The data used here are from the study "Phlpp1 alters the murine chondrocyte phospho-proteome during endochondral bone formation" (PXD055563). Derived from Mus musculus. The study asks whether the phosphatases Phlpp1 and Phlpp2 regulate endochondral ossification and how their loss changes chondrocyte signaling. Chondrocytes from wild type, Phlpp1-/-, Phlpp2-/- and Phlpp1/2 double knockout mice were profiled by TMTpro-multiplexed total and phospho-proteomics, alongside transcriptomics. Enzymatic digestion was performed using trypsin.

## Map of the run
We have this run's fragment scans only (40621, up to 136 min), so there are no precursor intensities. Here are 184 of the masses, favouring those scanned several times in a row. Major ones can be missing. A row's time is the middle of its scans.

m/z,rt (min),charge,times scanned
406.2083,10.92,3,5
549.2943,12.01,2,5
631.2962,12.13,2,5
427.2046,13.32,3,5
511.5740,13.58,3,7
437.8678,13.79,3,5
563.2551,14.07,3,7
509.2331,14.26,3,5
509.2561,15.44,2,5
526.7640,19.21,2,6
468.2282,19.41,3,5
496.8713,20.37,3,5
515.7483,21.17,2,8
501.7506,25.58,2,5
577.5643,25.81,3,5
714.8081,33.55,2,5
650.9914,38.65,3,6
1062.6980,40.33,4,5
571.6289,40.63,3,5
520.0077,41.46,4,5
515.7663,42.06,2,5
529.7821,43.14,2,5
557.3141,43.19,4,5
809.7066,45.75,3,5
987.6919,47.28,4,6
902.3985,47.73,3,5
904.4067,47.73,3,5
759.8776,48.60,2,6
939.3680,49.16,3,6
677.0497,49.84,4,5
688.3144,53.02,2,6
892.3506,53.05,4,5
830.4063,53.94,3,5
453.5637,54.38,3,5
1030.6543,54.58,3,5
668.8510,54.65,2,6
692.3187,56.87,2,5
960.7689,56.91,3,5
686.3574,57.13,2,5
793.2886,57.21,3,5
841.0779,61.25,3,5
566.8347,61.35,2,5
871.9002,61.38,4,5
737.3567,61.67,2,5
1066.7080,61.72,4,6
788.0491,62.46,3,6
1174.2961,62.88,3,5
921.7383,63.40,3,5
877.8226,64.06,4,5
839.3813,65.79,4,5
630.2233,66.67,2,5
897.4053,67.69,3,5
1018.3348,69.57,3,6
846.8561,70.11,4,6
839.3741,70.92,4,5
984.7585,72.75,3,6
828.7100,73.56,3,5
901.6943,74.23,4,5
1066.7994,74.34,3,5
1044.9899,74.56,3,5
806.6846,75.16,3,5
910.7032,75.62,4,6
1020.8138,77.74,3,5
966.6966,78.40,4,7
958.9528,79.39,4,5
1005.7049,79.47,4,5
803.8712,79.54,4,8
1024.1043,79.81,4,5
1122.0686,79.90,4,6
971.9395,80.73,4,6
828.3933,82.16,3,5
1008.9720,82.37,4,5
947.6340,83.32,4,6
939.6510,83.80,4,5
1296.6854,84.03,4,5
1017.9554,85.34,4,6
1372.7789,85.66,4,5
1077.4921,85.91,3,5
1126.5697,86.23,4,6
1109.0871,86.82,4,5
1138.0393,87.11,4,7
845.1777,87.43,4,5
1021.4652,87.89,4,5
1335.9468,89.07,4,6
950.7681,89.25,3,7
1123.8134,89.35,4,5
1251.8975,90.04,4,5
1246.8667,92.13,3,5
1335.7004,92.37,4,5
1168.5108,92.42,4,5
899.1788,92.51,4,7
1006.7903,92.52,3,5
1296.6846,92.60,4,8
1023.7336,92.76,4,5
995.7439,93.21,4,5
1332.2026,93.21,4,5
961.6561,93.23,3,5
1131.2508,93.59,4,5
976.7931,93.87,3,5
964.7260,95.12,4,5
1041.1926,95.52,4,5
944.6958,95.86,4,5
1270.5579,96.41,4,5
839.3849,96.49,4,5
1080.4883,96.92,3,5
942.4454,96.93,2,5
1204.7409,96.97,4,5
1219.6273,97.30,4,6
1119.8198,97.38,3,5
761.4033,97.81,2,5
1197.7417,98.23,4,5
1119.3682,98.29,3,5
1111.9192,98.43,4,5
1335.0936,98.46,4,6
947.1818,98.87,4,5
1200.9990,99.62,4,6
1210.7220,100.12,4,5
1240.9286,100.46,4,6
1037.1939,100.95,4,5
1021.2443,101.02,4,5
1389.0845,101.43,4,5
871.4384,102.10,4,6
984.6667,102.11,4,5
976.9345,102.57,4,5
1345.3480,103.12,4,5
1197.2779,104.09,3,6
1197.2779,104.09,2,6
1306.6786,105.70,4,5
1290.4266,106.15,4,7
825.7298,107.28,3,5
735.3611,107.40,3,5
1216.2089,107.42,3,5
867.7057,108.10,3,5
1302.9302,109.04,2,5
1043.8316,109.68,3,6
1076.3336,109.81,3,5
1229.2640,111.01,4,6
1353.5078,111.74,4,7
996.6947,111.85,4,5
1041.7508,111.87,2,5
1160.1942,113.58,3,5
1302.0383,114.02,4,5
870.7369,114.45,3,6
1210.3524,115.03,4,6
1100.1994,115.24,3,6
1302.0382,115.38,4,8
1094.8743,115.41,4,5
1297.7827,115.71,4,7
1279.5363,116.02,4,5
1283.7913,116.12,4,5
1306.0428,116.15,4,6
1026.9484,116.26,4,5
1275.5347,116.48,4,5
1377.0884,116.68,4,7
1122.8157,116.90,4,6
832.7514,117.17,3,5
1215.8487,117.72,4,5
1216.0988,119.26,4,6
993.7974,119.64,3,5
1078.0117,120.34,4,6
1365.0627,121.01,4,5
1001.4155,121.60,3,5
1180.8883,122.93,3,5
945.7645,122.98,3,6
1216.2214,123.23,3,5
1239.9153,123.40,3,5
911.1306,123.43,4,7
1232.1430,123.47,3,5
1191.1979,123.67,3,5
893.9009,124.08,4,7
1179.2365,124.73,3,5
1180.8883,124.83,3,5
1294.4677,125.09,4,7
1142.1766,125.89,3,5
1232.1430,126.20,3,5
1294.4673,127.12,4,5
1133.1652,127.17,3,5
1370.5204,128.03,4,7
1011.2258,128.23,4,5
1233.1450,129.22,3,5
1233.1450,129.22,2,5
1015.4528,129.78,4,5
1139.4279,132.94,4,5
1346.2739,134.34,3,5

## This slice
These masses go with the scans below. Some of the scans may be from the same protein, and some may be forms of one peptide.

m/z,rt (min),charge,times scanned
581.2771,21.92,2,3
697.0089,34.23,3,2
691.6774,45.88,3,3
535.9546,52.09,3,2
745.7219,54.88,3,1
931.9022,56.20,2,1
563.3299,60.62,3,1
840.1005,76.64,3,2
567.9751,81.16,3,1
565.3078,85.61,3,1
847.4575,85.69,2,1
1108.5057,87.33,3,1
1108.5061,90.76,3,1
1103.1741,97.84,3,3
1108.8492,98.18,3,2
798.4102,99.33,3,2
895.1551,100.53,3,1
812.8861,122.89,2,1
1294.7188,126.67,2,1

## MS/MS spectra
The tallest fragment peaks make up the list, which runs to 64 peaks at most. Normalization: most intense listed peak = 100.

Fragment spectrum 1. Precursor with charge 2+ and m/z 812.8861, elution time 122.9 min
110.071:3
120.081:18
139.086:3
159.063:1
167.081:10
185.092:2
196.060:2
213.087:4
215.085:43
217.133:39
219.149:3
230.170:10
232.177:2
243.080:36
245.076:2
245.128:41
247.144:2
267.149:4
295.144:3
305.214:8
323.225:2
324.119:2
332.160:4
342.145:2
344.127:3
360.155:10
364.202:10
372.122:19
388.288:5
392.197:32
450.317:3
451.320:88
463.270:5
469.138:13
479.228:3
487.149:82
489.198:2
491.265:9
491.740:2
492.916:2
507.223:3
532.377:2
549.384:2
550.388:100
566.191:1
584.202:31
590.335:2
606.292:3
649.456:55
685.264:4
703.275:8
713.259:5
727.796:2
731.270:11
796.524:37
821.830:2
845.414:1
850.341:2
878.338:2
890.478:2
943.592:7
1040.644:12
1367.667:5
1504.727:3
Call: (ac)-S(ph)MEDPFFVVK(tmtpro) [99%]
Protein: Syntaxin-6 (Stx6, Q9JKK1)
Peak annotations: 451.320 = y1 +K(tmtpro); 550.388 = y2 +V; 649.456 = y3 +V; 796.524 = y4 +F; 943.592 = y5 +F; 1040.644 = y6 +P; 532.377 = y2-H2O; 243.080 = b2-H3PO4; 372.122 = b3-H3PO4; 487.149 = b4-H3PO4; 584.202 = b5-H3PO4; 731.270 = b6-H3PO4; 878.338 = b7-H3PO4; 185.092 = int DP-CO; 213.087 = int DP; 217.133 = int PF-CO; 219.149 = int FV-CO; 245.076 = int ED; 245.128 = int PF; 247.144 = int FV; 267.149 = int FF-CO; 295.144 = int FF; 360.155 = int DPF; 392.197 = int PFF; 489.198 = int EDPF; 491.265 = int PFFV; 507.223 = int DPFF; 590.335 = int PFFVV; 120.081 = immonium F; 305.214 = cleaved tag

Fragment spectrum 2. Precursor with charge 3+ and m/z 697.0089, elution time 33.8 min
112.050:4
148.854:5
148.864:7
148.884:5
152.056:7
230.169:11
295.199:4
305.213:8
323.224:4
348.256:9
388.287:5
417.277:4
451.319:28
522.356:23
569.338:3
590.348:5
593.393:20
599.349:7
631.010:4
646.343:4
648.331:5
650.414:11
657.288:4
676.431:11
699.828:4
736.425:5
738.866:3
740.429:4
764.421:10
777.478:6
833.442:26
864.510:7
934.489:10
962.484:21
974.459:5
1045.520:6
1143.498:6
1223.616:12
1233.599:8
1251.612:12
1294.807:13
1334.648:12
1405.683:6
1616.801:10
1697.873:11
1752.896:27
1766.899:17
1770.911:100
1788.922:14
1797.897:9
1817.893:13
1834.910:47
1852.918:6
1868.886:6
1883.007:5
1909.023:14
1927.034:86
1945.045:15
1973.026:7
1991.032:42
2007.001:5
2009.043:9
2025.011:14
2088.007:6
Call: (tmtpro)-SRSES(ph)ETSTM(ox)AAK(tmtpro) [80%]; or (tmtpro)-SRSESET(ph)STM(ox)AAK(tmtpro) [10%]; or (tmtpro)-SRSESETS(ph)TM(ox)AAK(tmtpro) [5%]
Protein: Protein ARK2N (Ark2n, Q8BH50)
Peak annotations (best match): 451.319 = y1 +K(tmtpro); 522.356 = y2 +A; 593.393 = y3 +A; 740.429 = y4 +M(ox); 764.421 = b4; 676.431 = y4-CH4SO; 777.478 = y5-CH4SO; 864.510 = y6-CH4SO; 833.442 = b5-H3PO4; 962.484 = b6-H3PO4; 1143.498 = b7-H2O; 1251.612 = b9-H3PO4; 699.828 = b10-H3PO4^2; 736.425 = a4; 305.213 = cleaved tag

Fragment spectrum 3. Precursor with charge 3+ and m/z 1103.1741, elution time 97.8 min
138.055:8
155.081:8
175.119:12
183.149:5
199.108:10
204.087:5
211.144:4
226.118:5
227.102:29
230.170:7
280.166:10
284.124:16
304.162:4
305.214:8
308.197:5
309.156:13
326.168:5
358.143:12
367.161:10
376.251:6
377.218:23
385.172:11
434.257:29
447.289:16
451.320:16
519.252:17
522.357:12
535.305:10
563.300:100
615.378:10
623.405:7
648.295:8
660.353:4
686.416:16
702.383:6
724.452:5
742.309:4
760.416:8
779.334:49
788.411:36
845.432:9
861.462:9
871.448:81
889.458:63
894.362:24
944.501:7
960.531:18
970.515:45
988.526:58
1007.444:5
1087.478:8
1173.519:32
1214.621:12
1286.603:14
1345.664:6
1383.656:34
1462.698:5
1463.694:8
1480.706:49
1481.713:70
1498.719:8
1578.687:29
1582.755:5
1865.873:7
Call: (tmtpro)-EEPQTVPEMPGETPPLS(ph)PIDMESQER [99%]
Protein: Transcription factor Jun (Jun, P05627)
Peak annotations: 175.119 = y1 +R; 304.162 = y2 +E; 519.252 = y4 +SQ; 648.295 = y5 +E; 779.334 = y6 +M; 894.362 = y7 +D; 1007.444 = y8 +I; 1578.687 = y13; 434.257 = b1 +(tmtpro)-E; 563.300 = b2 +E; 660.353 = b3 +P; 788.411 = b4 +Q; 889.458 = b5 +T; 988.526 = b6 +V; 1214.621 = b8 +PE; 1345.664 = b9 +M; 1087.478 = y9-NH3; 1173.519 = y10-H3PO4; 1286.603 = y11-H3PO4; 1383.656 = y12-H3PO4; 1480.706 = y13-H3PO4; 871.448 = b5-H2O; 970.515 = b6-H2O; 535.305 = a2; 760.416 = a4; 861.462 = a5; 960.531 = a6; 155.081 = int PG; 183.149 = int PL-CO; 199.108 = int TP; 211.144 = int PL; 226.118 = int PQ; 227.102 = int EP; 284.124 = int PGE; 308.197 = int PPL; 326.168 = int VPE; 358.143 = int PEM; 385.172 = int PGET; 305.214 = cleaved tag; 1481.713 = y13-H3PO4+i

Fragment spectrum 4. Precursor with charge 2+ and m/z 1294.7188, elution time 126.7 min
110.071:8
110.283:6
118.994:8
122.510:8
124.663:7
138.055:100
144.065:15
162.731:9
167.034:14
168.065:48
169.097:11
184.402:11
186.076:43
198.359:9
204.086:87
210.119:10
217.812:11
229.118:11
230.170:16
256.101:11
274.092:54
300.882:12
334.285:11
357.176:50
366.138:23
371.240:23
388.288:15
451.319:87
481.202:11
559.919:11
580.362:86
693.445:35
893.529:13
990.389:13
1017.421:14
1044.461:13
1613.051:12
Call: unknown

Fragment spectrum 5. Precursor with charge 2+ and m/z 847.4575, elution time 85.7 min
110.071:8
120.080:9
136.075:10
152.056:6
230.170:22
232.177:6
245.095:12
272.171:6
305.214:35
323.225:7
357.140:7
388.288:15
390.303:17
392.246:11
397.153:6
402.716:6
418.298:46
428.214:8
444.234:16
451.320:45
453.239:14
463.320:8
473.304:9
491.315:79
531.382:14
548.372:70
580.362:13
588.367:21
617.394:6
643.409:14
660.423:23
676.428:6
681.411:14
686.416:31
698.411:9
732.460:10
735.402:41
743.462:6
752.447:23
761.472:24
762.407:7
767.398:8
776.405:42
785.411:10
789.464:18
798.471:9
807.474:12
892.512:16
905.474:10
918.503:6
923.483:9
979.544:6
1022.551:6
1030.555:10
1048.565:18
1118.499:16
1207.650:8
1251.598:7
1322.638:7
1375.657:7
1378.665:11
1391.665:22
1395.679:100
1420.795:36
Call: (tmtpro)-IIETMSS(ph)PK(tmtpro) [98%]
Protein: Kinesin-like protein KIF20B (Kif20b, Q80WE4)
Peak annotations: 451.320 = y1 +K(tmtpro); 548.372 = y2 +P; 418.298 = b1 +(tmtpro)-I; 531.382 = b2 +I; 660.423 = b3 +E; 761.472 = b4 +T; 892.512 = b5 +M; 979.544 = b6 +S; 617.394 = y3-H3PO4; 743.462 = b4-H2O; 1048.565 = b7-H3PO4; 390.303 = a1; 798.471 = prec-H3PO4^2; 305.214 = cleaved tag

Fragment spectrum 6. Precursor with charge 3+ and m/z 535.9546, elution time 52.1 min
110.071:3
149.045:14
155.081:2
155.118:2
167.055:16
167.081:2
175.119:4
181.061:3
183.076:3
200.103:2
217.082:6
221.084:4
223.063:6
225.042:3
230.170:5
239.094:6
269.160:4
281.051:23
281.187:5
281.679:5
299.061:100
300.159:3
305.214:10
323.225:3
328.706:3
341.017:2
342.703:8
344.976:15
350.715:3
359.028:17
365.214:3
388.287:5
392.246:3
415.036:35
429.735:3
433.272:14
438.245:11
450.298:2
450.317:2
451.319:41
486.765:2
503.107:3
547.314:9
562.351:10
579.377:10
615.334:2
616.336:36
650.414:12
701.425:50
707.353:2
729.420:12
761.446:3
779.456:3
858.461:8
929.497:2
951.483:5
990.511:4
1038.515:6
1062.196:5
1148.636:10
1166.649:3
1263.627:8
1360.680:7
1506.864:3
Call: (tmtpro)-QNS(ph)LEAQK(tmtpro) [99%]
Protein: Extracellular calcium-sensing receptor (Casr, Q9QY96)
Peak annotations: 451.319 = y1 +K(tmtpro); 579.377 = y2 +Q; 650.414 = y3 +A; 779.456 = y4 +E; 433.272 = b1 +(tmtpro)-Q; 547.314 = b2 +N; 562.351 = y2-NH3; 281.679 = y2-NH3^2; 761.446 = y4-H2O; 616.336 = b3-H3PO4; 729.420 = b4-H3PO4; 858.461 = b5-H3PO4; 929.497 = b6-H3PO4; 305.214 = cleaved tag

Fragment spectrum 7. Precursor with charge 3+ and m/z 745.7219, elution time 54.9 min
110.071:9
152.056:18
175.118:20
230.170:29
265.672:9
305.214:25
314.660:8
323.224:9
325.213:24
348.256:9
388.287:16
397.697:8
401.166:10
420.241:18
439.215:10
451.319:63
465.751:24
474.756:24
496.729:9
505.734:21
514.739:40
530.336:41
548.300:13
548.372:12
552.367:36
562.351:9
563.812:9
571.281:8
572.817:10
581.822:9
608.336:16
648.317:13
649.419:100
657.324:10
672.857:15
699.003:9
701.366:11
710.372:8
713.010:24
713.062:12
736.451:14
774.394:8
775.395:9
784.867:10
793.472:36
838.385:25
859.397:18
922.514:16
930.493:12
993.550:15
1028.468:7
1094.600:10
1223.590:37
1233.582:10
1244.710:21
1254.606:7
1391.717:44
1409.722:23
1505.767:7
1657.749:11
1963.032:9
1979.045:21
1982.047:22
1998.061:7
Call: (tmtpro)-RS(ph)PSTDITAEGSPTK(tmtpro) [99%]
Protein: Potassium voltage-gated channel subfamily KQT member 5 (Kcnq5, Q9JK45)
Peak annotations: 451.319 = y1 +K(tmtpro); 552.367 = y2 +T; 649.419 = y3 +P; 325.213 = y3^2; 736.451 = y4 +S; 793.472 = y5 +G; 922.514 = y6 +E; 993.550 = y7 +A; 1094.600 = y8 +T; 314.660 = b2^2 +(tmtpro)-RS(ph); 1028.468 = b6; 514.739 = b6^2; 571.281 = b7^2 +I; 657.324 = b9^2 +TA; 530.336 = b2-H3PO4; 265.672 = b2-H3PO4^2; 397.697 = b4-H2O^2; 930.493 = b6-H3PO4; 465.751 = b6-H3PO4^2; 505.734 = b6-H2O^2; 572.817 = b8-H3PO4^2; 608.336 = b9-H3PO4^2; 648.317 = b9-H2O^2; 672.857 = b10-H3PO4^2; 701.366 = b11-H3PO4^2; 784.867 = b12-H2O^2; 713.062 = prec-H3PO4^3; 401.166 = int PSTD; 305.214 = cleaved tag

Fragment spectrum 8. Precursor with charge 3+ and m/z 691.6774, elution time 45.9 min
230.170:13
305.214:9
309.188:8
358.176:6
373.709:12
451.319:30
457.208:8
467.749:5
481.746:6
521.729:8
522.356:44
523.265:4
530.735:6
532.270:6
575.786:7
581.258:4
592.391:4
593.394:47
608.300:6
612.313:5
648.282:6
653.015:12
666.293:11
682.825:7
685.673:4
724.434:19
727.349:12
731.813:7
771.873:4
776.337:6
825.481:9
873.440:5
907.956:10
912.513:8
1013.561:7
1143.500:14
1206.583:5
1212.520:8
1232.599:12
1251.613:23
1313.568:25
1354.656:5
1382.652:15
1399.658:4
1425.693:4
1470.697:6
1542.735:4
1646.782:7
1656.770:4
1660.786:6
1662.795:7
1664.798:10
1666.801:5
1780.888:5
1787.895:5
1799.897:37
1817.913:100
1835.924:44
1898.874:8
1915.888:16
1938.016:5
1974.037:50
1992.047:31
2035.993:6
Call: (tmtpro)-SRS(ph)ESETSTMAAK(tmtpro) [60%]; or (tmtpro)-S(ph)RSESETSTMAAK(tmtpro) [35%]
Protein: Protein ARK2N (Ark2n, Q8BH50)
Peak annotations (best match): 451.319 = y1 +K(tmtpro); 522.356 = y2 +A; 593.394 = y3 +A; 724.434 = y4 +M; 825.481 = y5 +T; 912.513 = y6 +S; 1013.561 = y7 +T; 358.176 = b3^2 +(tmtpro)-SRS(ph); 530.735 = b6^2 +ESE; 581.258 = b7^2 +T; 776.337 = b11^2; 309.188 = b3-H3PO4^2; 373.709 = b4-H3PO4^2; 457.208 = b5-H2O^2; 481.746 = b6-H3PO4^2; 521.729 = b6-H2O^2; 1143.500 = b7-H2O; 532.270 = b7-H3PO4^2; 575.786 = b8-H3PO4^2; 1251.613 = b9-H3PO4; 666.293 = b9-H2O^2; 1382.652 = b10-H3PO4; 731.813 = b10-H2O^2; 727.349 = b11-H3PO4^2; 685.673 = prec-H2O^3; 305.214 = cleaved tag

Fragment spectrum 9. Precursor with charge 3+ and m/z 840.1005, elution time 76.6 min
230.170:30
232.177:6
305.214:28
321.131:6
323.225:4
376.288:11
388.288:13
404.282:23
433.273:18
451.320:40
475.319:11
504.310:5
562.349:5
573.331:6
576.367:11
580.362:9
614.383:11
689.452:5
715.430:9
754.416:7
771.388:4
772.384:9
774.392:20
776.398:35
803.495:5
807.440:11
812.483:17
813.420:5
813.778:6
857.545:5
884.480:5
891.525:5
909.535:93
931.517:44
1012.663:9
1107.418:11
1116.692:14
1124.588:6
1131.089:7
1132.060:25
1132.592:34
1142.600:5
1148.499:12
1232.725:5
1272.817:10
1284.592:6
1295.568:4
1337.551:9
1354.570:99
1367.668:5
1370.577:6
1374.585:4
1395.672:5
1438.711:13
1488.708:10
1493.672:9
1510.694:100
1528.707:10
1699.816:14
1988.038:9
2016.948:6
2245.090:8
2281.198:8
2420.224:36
Call: (tmtpro)-QAS(ph)ESEDDFIK(tmtpro)EK(tmtpro) [80%]; or (tmtpro)-QASES(ph)EDDFIK(tmtpro)EK(tmtpro) [10%]
Protein: Ubinuclein-1 (Ubn1, Q4G0F8)
Peak annotations (best match): 451.320 = y1 +K(tmtpro); 580.362 = y2 +E; 1012.663 = y3 +K(tmtpro); 1272.817 = y5 +FI; 433.273 = b1 +(tmtpro)-Q; 504.310 = b2 +A; 562.349 = y2-H2O; 1988.038 = y12-H3PO4; 573.331 = b3-H3PO4; 1148.499 = b8-H3PO4; 1295.568 = b9-H3PO4; 807.440 = prec-H3PO4^3; 305.214 = cleaved tag

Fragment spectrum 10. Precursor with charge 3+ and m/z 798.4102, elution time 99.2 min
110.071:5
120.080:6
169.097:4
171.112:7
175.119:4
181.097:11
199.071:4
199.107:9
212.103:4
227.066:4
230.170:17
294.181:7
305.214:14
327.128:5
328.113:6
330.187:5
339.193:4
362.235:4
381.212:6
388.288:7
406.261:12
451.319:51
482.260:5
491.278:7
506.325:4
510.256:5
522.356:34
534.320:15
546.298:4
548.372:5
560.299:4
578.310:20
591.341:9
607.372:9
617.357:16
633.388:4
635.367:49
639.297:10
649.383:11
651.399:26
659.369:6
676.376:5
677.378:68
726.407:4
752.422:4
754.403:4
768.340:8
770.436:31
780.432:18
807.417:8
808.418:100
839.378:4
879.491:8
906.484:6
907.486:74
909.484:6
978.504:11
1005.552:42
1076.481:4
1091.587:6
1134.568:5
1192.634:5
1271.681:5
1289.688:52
Call: (tmtpro)-GESVMVVPTLS(ph)EEEAK(tmtpro) [98%]
Protein: Peroxiredoxin-6 (Prdx6, Q6A0D0)
Peak annotations: 451.319 = y1 +K(tmtpro); 522.356 = y2 +A; 651.399 = y3 +E; 909.484 = y5 +EE; 1076.481 = y6 +S(ph); 362.235 = b1 +(tmtpro)-G; 491.278 = b2 +E; 578.310 = b3 +S; 677.378 = b4 +V; 808.418 = b5 +M; 907.486 = b6 +V; 633.388 = y3-H2O; 978.504 = y6-H3PO4; 1091.587 = y7-H3PO4; 546.298 = y7-H3PO4^2; 1192.634 = y8-H3PO4; 1289.688 = y9-H3PO4; 560.299 = b3-H2O; 659.369 = b4-H2O; 649.383 = a4; 879.491 = a6; 171.112 = int PT-CO; 181.097 = int PT-H2O; 199.107 = int PT; 330.187 = int VMV; 305.214 = cleaved tag

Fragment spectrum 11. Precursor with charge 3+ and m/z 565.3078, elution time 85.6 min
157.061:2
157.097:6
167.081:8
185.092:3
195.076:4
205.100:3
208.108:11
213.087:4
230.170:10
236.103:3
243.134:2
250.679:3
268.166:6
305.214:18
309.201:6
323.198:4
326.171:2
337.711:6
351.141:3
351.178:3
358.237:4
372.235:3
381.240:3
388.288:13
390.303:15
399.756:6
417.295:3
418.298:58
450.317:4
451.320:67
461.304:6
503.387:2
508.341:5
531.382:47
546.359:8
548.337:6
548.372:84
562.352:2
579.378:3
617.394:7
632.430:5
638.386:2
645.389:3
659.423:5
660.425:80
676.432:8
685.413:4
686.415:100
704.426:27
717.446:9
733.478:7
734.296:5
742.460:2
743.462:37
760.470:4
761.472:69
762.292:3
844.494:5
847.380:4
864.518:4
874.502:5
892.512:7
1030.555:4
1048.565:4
Same neutral mass as scan 5, in a different charge state and at about the same time. The peaks in common include that scan's b1, b2, b3, b4, b5, y1 and y2.
Call: (tmtpro)-IIETMSS(ph)PK(tmtpro) [95%]
Protein: Kinesin-like protein KIF20B (Kif20b, Q80WE4)
Peak annotations: 451.320 = y1 +K(tmtpro); 548.372 = y2 +P; 418.298 = b1 +(tmtpro)-I; 531.382 = b2 +I; 660.425 = b3 +E; 761.472 = b4 +T; 892.512 = b5 +M; 617.394 = y3-H3PO4; 309.201 = y3-H3PO4^2; 704.426 = y4-H3PO4; 743.462 = b4-H2O; 874.502 = b5-H2O; 1048.565 = b7-H3PO4; 390.303 = a1; 503.387 = a2; 632.430 = a3; 733.478 = a4; 864.518 = a5; 243.134 = int IE; 305.214 = cleaved tag

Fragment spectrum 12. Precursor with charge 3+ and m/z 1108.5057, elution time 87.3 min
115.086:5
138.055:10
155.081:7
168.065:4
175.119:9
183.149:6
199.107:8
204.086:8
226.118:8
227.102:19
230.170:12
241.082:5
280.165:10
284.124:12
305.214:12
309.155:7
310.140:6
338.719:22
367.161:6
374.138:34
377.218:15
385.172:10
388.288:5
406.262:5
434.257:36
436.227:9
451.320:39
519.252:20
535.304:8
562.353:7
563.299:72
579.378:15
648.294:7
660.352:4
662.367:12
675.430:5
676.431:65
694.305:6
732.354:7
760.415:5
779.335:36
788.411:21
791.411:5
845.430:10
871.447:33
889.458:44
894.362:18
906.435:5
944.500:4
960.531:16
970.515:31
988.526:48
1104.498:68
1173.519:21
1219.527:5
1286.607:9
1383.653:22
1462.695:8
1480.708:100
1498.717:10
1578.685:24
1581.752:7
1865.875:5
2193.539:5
Relative to scan 3, this peptide measures about 15.99 Da heavier. Recurring here: scan 3's b5, b6, y1, y4, y5, y6, y7 and y13.
Call: (tmtpro)-EEPQTVPEM(ox)PGETPPLS(ph)PIDMESQER [99%]
Protein: Transcription factor Jun (Jun, P05627)
Peak annotations: 175.119 = y1 +R; 519.252 = y4 +SQE; 648.294 = y5 +E; 779.335 = y6 +M; 894.362 = y7 +D; 1104.498 = y9 +PI; 1578.685 = y13; 434.257 = b1 +(tmtpro)-E; 563.299 = b2 +E; 660.352 = b3 +P; 788.411 = b4 +Q; 889.458 = b5 +T; 988.526 = b6 +V; 1173.519 = y10-H3PO4; 1286.607 = y11-H3PO4; 1383.653 = y12-H3PO4; 1480.708 = y13-H3PO4; 1581.752 = y14-H3PO4; 871.447 = b5-H2O; 970.515 = b6-H2O; 1498.717 = b11-NH3; 406.262 = a1; 535.304 = a2; 760.415 = a4; 960.531 = a6; 155.081 = int PG; 199.107 = int TP; 226.118 = int PQ; 227.102 = int EP; 284.124 = int PGE; 374.138 = int PEM(ox); 385.172 = int PGET; 305.214 = cleaved tag

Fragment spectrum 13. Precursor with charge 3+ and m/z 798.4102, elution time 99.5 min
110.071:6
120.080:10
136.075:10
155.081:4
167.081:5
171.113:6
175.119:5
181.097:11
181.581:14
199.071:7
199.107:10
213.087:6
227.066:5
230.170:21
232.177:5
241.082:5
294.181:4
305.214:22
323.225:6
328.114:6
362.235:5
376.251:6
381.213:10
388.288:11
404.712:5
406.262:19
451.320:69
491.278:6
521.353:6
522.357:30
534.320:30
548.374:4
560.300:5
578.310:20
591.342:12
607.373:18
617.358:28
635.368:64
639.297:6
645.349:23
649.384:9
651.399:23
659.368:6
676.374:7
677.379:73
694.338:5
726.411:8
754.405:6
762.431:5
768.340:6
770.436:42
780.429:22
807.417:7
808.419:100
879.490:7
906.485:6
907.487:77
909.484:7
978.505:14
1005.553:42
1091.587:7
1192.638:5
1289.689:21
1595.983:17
Same precursor as scan 10 and at about the same time. Shared peaks include that scan's b3, b4, b5, b6, y1, y2, y3 and y5.
Call: (tmtpro)-GESVMVVPTLS(ph)EEEAK(tmtpro) [80%]; or (tmtpro)-GESVMVVPT(ph)LSEEEAK(tmtpro) [15%]
Protein: Peroxiredoxin-6 (Prdx6, Q6A0D0)
Peak annotations (best match): 451.320 = y1 +K(tmtpro); 522.357 = y2 +A; 651.399 = y3 +E; 909.484 = y5 +EE; 694.338 = y9^2; 362.235 = b1 +(tmtpro)-G; 491.278 = b2 +E; 578.310 = b3 +S; 677.379 = b4 +V; 808.419 = b5 +M; 907.487 = b6 +V; 762.431 = y4-H2O; 978.505 = y6-H3PO4; 1091.587 = y7-H3PO4; 1192.638 = y8-H3PO4; 1289.689 = y9-H3PO4; 645.349 = y9-H3PO4^2; 560.300 = b3-H2O; 659.368 = b4-H2O; 649.384 = a4; 780.429 = a5; 879.490 = a6; 171.113 = int PT-CO; 181.097 = int PT-H2O; 199.107 = int PT; 305.214 = cleaved tag

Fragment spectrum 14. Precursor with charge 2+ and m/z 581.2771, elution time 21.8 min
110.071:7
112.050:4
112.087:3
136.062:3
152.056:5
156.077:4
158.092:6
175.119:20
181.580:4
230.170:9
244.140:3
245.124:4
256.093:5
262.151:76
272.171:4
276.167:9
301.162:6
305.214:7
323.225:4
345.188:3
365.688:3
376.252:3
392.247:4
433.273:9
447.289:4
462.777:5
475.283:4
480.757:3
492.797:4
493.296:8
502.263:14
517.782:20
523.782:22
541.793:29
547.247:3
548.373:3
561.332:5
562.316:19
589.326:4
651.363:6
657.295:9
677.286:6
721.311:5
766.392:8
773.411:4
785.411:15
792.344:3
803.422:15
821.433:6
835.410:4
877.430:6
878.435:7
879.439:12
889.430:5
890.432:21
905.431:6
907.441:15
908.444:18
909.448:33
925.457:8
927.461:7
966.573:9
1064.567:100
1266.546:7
Call: not identified

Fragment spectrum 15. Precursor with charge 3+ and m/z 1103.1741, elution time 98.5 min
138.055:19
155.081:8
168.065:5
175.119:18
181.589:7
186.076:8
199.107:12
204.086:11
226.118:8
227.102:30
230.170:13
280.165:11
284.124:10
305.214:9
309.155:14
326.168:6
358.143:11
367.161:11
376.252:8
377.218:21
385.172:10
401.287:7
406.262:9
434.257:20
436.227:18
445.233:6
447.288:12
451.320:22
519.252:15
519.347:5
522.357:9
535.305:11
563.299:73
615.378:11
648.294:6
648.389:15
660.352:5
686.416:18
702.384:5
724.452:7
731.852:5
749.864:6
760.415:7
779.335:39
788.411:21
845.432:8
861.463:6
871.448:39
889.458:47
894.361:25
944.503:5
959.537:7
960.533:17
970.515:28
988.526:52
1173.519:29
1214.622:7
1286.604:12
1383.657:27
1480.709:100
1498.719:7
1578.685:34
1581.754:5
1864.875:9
The same precursor as scan 3. Shared peaks include that scan's b6, b8, y1, y4, y5, y6, y7 and y13.
Call: (tmtpro)-EEPQTVPEMPGETPPLS(ph)PIDMESQER [99%]
Protein: Transcription factor Jun (Jun, P05627)
Peak annotations: 175.119 = y1 +R; 519.252 = y4 +SQE; 648.294 = y5 +E; 779.335 = y6 +M; 894.361 = y7 +D; 1578.685 = y13; 434.257 = b1 +(tmtpro)-E; 563.299 = b2 +E; 660.352 = b3 +P; 788.411 = b4 +Q; 889.458 = b5 +T; 988.526 = b6 +V; 1214.622 = b8 +PE; 1173.519 = y10-H3PO4; 1286.604 = y11-H3PO4; 1383.657 = y12-H3PO4; 1480.709 = y13-H3PO4; 1581.754 = y14-H3PO4; 1864.875 = y17-H3PO4; 871.448 = b5-H2O; 970.515 = b6-H2O; 406.262 = a1; 535.305 = a2; 760.415 = a4; 861.463 = a5; 960.533 = a6; 155.081 = int PG; 199.107 = int TP; 226.118 = int PQ; 227.102 = int EP; 284.124 = int PGE; 326.168 = int VPE; 358.143 = int PEM; 385.172 = int PGET; 305.214 = cleaved tag

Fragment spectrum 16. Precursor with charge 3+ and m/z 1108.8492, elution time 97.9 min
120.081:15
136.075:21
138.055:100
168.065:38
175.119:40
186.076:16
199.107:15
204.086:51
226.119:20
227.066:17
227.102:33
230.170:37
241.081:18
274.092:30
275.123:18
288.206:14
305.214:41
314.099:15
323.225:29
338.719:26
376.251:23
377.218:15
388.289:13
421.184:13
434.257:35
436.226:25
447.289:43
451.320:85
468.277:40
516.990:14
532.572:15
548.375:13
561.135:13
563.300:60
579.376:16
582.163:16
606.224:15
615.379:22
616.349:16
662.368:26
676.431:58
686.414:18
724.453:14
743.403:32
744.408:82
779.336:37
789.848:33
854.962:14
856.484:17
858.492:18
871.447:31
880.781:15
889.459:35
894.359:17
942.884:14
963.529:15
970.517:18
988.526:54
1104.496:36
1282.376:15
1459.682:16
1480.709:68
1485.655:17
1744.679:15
Call: (tmtpro)-EEPQTVPEM(ox)PGETPPLS(ph)PIDMESQER isolated at M+1 [65%]; or (tmtpro)-EEPQTVPEMP(ox)GETPPLS(ph)PIDMESQER isolated at M+1 [20%]
Protein: Transcription factor Jun (Jun, P05627)
Peak annotations (best match): 175.119 = y1 +R; 779.336 = y6; 894.359 = y7 +D; 1104.496 = y9 +PI; 789.848 = y13^2; 434.257 = b1 +(tmtpro)-E; 563.300 = b2 +E; 889.459 = b5 +PQT; 988.526 = b6 +V; 1480.709 = y13-H3PO4; 871.447 = b5-H2O; 970.517 = b6-H2O; 305.214 = cleaved tag

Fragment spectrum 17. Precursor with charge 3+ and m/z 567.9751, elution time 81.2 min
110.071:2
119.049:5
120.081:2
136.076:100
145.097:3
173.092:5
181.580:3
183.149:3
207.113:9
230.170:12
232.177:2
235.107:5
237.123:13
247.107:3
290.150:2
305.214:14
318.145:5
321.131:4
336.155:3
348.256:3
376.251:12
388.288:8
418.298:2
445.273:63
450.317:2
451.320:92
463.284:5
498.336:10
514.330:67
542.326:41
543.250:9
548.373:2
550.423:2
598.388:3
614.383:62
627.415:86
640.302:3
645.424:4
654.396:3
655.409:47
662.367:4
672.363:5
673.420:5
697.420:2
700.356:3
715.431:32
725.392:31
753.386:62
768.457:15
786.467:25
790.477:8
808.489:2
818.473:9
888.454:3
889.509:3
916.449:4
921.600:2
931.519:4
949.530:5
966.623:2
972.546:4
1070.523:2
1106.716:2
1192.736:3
Call: (tmtpro)-AS(ph)PLYATYK(tmtpro) [99%]
Protein: Brain-enriched guanylate kinase-associated protein (Begain, Q68EF6)
Peak annotations: 451.320 = y1 +K(tmtpro); 614.383 = y2 +Y; 715.431 = y3 +T; 786.467 = y4 +A; 949.530 = y5 +Y; 376.251 = b1 +(tmtpro)-A; 543.250 = b2 +S(ph); 640.302 = b3 +P; 753.386 = b4 +L; 916.449 = b5 +Y; 697.420 = y3-H2O; 768.457 = y4-H2O; 931.519 = y5-H2O; 445.273 = b2-H3PO4; 542.326 = b3-H3PO4; 655.409 = b4-H3PO4; 818.473 = b5-H3PO4; 889.509 = b6-H3PO4; 1070.523 = b7-H2O; 348.256 = a1; 725.392 = a4; 888.454 = a5; 145.097 = int AT-CO; 173.092 = int AT; 207.113 = int YA-CO; 235.107 = int YA; 318.145 = int YAT-H2O; 336.155 = int YAT; 136.076 = immonium Y; 305.214 = cleaved tag

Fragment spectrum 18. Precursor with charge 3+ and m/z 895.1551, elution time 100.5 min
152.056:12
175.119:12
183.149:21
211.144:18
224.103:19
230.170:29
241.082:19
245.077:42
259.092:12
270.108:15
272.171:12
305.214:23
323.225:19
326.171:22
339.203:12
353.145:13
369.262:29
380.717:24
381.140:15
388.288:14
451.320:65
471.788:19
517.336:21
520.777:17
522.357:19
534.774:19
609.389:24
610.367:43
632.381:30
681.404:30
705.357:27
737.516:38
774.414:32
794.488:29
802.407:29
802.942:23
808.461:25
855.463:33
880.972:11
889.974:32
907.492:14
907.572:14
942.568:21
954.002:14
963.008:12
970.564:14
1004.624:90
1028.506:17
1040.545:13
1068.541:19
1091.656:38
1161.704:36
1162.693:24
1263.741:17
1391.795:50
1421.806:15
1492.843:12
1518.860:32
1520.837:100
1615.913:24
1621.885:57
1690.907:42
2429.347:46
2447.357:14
Call: (tmtpro)-TRS(ph)EPLPPSATASPLLAPLQPR [75%]; or (tmtpro)-T(ph)RSEPLPPSATASPLLAPLQPR [20%]
Protein: Histone deacetylase 7 (Hdac7, Q8C2B3)
Peak annotations (best match): 175.119 = y1 +R; 272.171 = y2 +P; 610.367 = y5 +PLQ; 681.404 = y6 +A; 794.488 = y7 +L; 907.572 = y8 +L; 1004.624 = y9 +P; 1091.656 = y10 +S; 1162.693 = y11 +A; 1263.741 = y12 +T; 1421.806 = y14 +SA; 1518.860 = y15 +P; 1615.913 = y16 +P; 808.461 = y16^2; 1068.541 = b6; 534.774 = b6^2; 380.717 = b4-H3PO4^2; 970.564 = b6-H3PO4; 1040.545 = a6; 339.203 = int PLQ; 305.214 = cleaved tag

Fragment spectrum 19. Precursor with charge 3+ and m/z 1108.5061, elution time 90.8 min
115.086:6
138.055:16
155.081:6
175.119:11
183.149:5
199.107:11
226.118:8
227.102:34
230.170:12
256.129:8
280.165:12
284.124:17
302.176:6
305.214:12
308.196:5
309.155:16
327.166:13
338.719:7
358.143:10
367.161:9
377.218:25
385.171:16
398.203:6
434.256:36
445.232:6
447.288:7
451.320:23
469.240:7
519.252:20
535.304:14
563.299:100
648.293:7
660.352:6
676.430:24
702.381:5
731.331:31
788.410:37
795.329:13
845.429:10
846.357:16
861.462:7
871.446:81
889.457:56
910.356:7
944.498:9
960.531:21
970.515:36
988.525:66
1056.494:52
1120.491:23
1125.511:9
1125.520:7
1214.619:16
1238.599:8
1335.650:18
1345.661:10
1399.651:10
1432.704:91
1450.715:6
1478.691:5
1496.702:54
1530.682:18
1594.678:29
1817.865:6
The same precursor as scan 12, but 3 min later. A modification may sit on another residue here, which would move the fragments between the two sites. Shared peaks include that scan's b2, b3, b4, b5, b6, y1, y4 and y5.
Call: (tmtpro)-EEPQTVPEMPGETPPLS(ph)PIDM(ox)ESQER [99%]
Protein: Transcription factor Jun (Jun, P05627)
Peak annotations: 175.119 = y1 +R; 519.252 = y4 +SQE; 648.293 = y5 +E; 795.329 = y6 +M(ox); 910.356 = y7 +D; 1120.491 = y9 +PI; 1594.678 = y13; 434.256 = b1 +(tmtpro)-E; 563.299 = b2 +E; 660.352 = b3 +P; 788.410 = b4 +Q; 889.457 = b5 +T; 988.525 = b6 +V; 1214.619 = b8 +PE; 1345.661 = b9 +M; 731.331 = y6-CH4SO; 846.357 = y7-CH4SO; 1056.494 = y9-CH4SO; 1399.651 = y12-H3PO4; 1496.702 = y13-H3PO4; 1530.682 = y13-CH4SO; 871.446 = b5-H2O; 970.515 = b6-H2O; 535.304 = a2; 861.462 = a5; 960.531 = a6; 155.081 = int PG; 199.107 = int TP; 226.118 = int PQ; 227.102 = int EP; 284.124 = int PGE; 308.196 = int PPL; 309.155 = int PQT-H2O; 327.166 = int PQT; 358.143 = int PEM; 385.171 = int PGET; 305.214 = cleaved tag

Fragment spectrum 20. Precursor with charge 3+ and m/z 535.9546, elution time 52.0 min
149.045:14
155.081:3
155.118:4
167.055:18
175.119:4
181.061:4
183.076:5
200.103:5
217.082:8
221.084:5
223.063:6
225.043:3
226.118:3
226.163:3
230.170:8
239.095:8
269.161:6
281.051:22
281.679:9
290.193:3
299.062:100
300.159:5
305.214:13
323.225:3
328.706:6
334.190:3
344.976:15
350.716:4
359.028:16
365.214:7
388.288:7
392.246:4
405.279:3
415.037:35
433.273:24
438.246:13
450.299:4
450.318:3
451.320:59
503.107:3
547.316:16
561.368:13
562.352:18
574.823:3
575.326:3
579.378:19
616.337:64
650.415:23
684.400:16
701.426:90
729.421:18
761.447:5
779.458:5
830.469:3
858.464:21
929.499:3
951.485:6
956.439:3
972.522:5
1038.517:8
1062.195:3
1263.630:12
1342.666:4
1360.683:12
The same precursor as scan 6 and at about the same time. Shared peaks include scan 6's b1, b2, y1, y2, y3 and y4.
Call: (tmtpro)-QNS(ph)LEAQK(tmtpro) [99%]
Protein: Extracellular calcium-sensing receptor (Casr, Q9QY96)
Peak annotations: 451.320 = y1 +K(tmtpro); 226.163 = y1^2; 579.378 = y2 +Q; 290.193 = y2^2; 650.415 = y3 +A; 779.458 = y4 +E; 433.273 = b1 +(tmtpro)-Q; 547.316 = b2 +N; 956.439 = b5 +S(ph)LE; 561.368 = y2-H2O; 562.352 = y2-NH3; 281.679 = y2-NH3^2; 761.447 = y4-H2O; 616.337 = b3-H3PO4; 729.421 = b4-H3PO4; 858.464 = b5-H3PO4; 929.499 = b6-H3PO4; 405.279 = a1; 305.214 = cleaved tag

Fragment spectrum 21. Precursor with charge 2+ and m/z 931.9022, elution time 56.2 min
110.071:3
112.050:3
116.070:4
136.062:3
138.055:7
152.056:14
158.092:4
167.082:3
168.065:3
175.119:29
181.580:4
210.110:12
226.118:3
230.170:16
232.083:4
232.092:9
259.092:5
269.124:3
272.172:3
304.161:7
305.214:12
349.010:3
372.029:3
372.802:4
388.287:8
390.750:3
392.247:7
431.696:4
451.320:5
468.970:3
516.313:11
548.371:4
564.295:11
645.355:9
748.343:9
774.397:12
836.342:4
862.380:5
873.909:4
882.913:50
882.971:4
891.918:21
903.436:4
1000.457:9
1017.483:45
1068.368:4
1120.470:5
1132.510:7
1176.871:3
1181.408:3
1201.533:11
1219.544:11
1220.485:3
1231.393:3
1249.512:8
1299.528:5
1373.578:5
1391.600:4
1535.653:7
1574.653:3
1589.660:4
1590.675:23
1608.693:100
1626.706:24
Call: (tmtpro)-SGDS(ph)DNEEELVER [99%]
Protein: RNA-binding protein 5 (Rbm5, Q91YE7)
Peak annotations: 175.119 = y1 +R; 304.161 = y2 +E; 516.313 = y4 +LV; 645.355 = y5 +E; 774.397 = y6 +E; 903.436 = y7 +E; 1017.483 = y8 +N; 1132.510 = y9 +D; 392.247 = b1 +(tmtpro)-S; 564.295 = b3 +GD; 158.092 = y1-NH3; 1000.457 = y8-NH3; 1201.533 = y10-H3PO4; 1373.578 = y12-H3PO4; 748.343 = b5-H3PO4; 862.380 = b6-H3PO4; 1120.470 = b8-H3PO4; 1249.512 = b9-H3PO4; 882.913 = prec-H3PO4^2; 259.092 = int EE; 305.214 = cleaved tag

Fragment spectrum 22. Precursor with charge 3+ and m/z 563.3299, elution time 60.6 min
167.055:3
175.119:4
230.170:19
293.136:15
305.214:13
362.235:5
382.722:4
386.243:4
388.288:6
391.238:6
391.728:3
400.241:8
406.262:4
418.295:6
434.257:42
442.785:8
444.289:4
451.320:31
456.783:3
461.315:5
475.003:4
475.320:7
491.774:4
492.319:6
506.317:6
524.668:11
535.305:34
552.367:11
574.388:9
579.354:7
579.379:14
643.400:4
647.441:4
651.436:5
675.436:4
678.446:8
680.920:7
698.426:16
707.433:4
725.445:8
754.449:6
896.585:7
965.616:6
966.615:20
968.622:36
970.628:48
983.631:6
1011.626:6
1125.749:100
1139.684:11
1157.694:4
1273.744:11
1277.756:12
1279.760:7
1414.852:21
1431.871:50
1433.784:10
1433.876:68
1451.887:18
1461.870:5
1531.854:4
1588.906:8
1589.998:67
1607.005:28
Call: (tmtpro)-RPAS(ph)TLVQK(tmtpro) [50%]; or (tmtpro)-RPAST(ph)LVQK(tmtpro) [40%]
Protein: Sphingosine kinase 1 (Sphk1, Q8CI15)
Peak annotations (best match): 451.320 = y1 +K(tmtpro); 579.379 = y2 +Q; 678.446 = y3 +V; 461.315 = b1 +(tmtpro)-R; 698.426 = b4-H3PO4; 400.241 = b5-H3PO4^2; 456.783 = b6-H3PO4^2; 1011.626 = b7-H3PO4; 506.317 = b7-H3PO4^2; 1139.684 = b8-H3PO4; 305.214 = cleaved tag

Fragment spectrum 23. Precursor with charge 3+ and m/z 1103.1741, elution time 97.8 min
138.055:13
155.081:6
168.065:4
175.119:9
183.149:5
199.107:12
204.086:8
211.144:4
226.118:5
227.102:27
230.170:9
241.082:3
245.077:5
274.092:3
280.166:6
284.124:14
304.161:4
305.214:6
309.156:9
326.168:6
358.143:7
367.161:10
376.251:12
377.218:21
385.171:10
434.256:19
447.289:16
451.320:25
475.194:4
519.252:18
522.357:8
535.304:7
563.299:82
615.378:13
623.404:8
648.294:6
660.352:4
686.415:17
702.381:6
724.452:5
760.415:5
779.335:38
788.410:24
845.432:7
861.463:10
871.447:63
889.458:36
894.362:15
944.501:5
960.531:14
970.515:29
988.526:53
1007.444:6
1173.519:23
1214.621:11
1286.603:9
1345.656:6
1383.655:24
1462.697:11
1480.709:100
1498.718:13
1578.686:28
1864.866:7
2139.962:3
Same precursor as scan 3 and at about the same time. The peaks in common include scan 3's y1, y2, y4, y5, y6, y7, y8 and y13.
Call: (tmtpro)-EEPQTVPEMPGETPPLS(ph)PIDMESQER [99%]
Protein: Transcription factor Jun (Jun, P05627)
Peak annotations: 175.119 = y1 +R; 304.161 = y2 +E; 519.252 = y4 +SQ; 648.294 = y5 +E; 779.335 = y6 +M; 894.362 = y7 +D; 1007.444 = y8 +I; 1578.686 = y13; 434.256 = b1 +(tmtpro)-E; 563.299 = b2 +E; 660.352 = b3 +P; 788.410 = b4 +Q; 889.458 = b5 +T; 988.526 = b6 +V; 1214.621 = b8 +PE; 1345.656 = b9 +M; 1173.519 = y10-H3PO4; 1286.603 = y11-H3PO4; 1383.655 = y12-H3PO4; 1480.709 = y13-H3PO4; 1864.866 = y17-H3PO4; 871.447 = b5-H2O; 970.515 = b6-H2O; 535.304 = a2; 760.415 = a4; 861.463 = a5; 960.531 = a6; 155.081 = int PG; 183.149 = int PL-CO; 199.107 = int TP; 211.144 = int PL; 226.118 = int PQ; 227.102 = int EP; 284.124 = int PGE; 326.168 = int VPE; 358.143 = int PEM; 385.171 = int PGET; 475.194 = int PPLS(ph); 305.214 = cleaved tag

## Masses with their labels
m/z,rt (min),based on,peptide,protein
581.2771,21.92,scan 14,unknown,-
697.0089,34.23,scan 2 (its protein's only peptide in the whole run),(tmtpro)-SRSES(ph)ETSTM(ox)AAK(tmtpro) (site uncertain),Ark2n (rests on one peptide)
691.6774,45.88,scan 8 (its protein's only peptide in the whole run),(tmtpro)-SRS(ph)ESETSTMAAK(tmtpro) (site uncertain),Ark2n (rests on one peptide)
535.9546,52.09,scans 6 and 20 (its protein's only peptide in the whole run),(tmtpro)-QNS(ph)LEAQK(tmtpro),Casr (rests on one peptide)
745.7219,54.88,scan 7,(tmtpro)-RS(ph)PSTDITAEGSPTK(tmtpro),Kcnq5
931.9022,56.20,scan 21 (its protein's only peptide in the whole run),(tmtpro)-SGDS(ph)DNEEELVER,Rbm5 (rests on one peptide)
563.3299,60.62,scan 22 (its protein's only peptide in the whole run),(tmtpro)-RPAS(ph)TLVQK(tmtpro) (site uncertain),Sphk1 (rests on one peptide)
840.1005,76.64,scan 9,(tmtpro)-QAS(ph)ESEDDFIK(tmtpro)EK(tmtpro) (site uncertain),Ubn1
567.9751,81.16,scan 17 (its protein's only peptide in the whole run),(tmtpro)-AS(ph)PLYATYK(tmtpro),Begain (rests on one peptide)
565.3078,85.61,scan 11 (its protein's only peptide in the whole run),(tmtpro)-IIETMSS(ph)PK(tmtpro),Kif20b (rests on one peptide)
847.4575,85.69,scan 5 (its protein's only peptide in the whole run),(tmtpro)-IIETMSS(ph)PK(tmtpro),Kif20b (rests on one peptide)
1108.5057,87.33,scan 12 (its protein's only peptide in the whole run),(tmtpro)-EEPQTVPEM(ox)PGETPPLS(ph)PIDMESQER,Jun (rests on one peptide)
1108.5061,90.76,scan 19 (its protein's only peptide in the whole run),(tmtpro)-EEPQTVPEMPGETPPLS(ph)PIDM(ox)ESQER,Jun (rests on one peptide)
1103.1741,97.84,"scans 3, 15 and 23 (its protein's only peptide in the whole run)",(tmtpro)-EEPQTVPEMPGETPPLS(ph)PIDMESQER,Jun (rests on one peptide)
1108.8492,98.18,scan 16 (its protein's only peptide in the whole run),(tmtpro)-EEPQTVPEM(ox)PGETPPLS(ph)PIDMESQER isolated at M+1 (site uncertain),Jun (rests on one peptide)
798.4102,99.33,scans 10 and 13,(tmtpro)-GESVMVVPTLS(ph)EEEAK(tmtpro),Prdx6
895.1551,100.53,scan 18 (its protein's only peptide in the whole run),(tmtpro)-TRS(ph)EPLPPSATASPLLAPLQPR (site uncertain),Hdac7 (rests on one peptide)
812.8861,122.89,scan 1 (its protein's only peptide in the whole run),(ac)-S(ph)MEDPFFVVK(tmtpro),Stx6 (rests on one peptide)
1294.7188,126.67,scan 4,unknown,-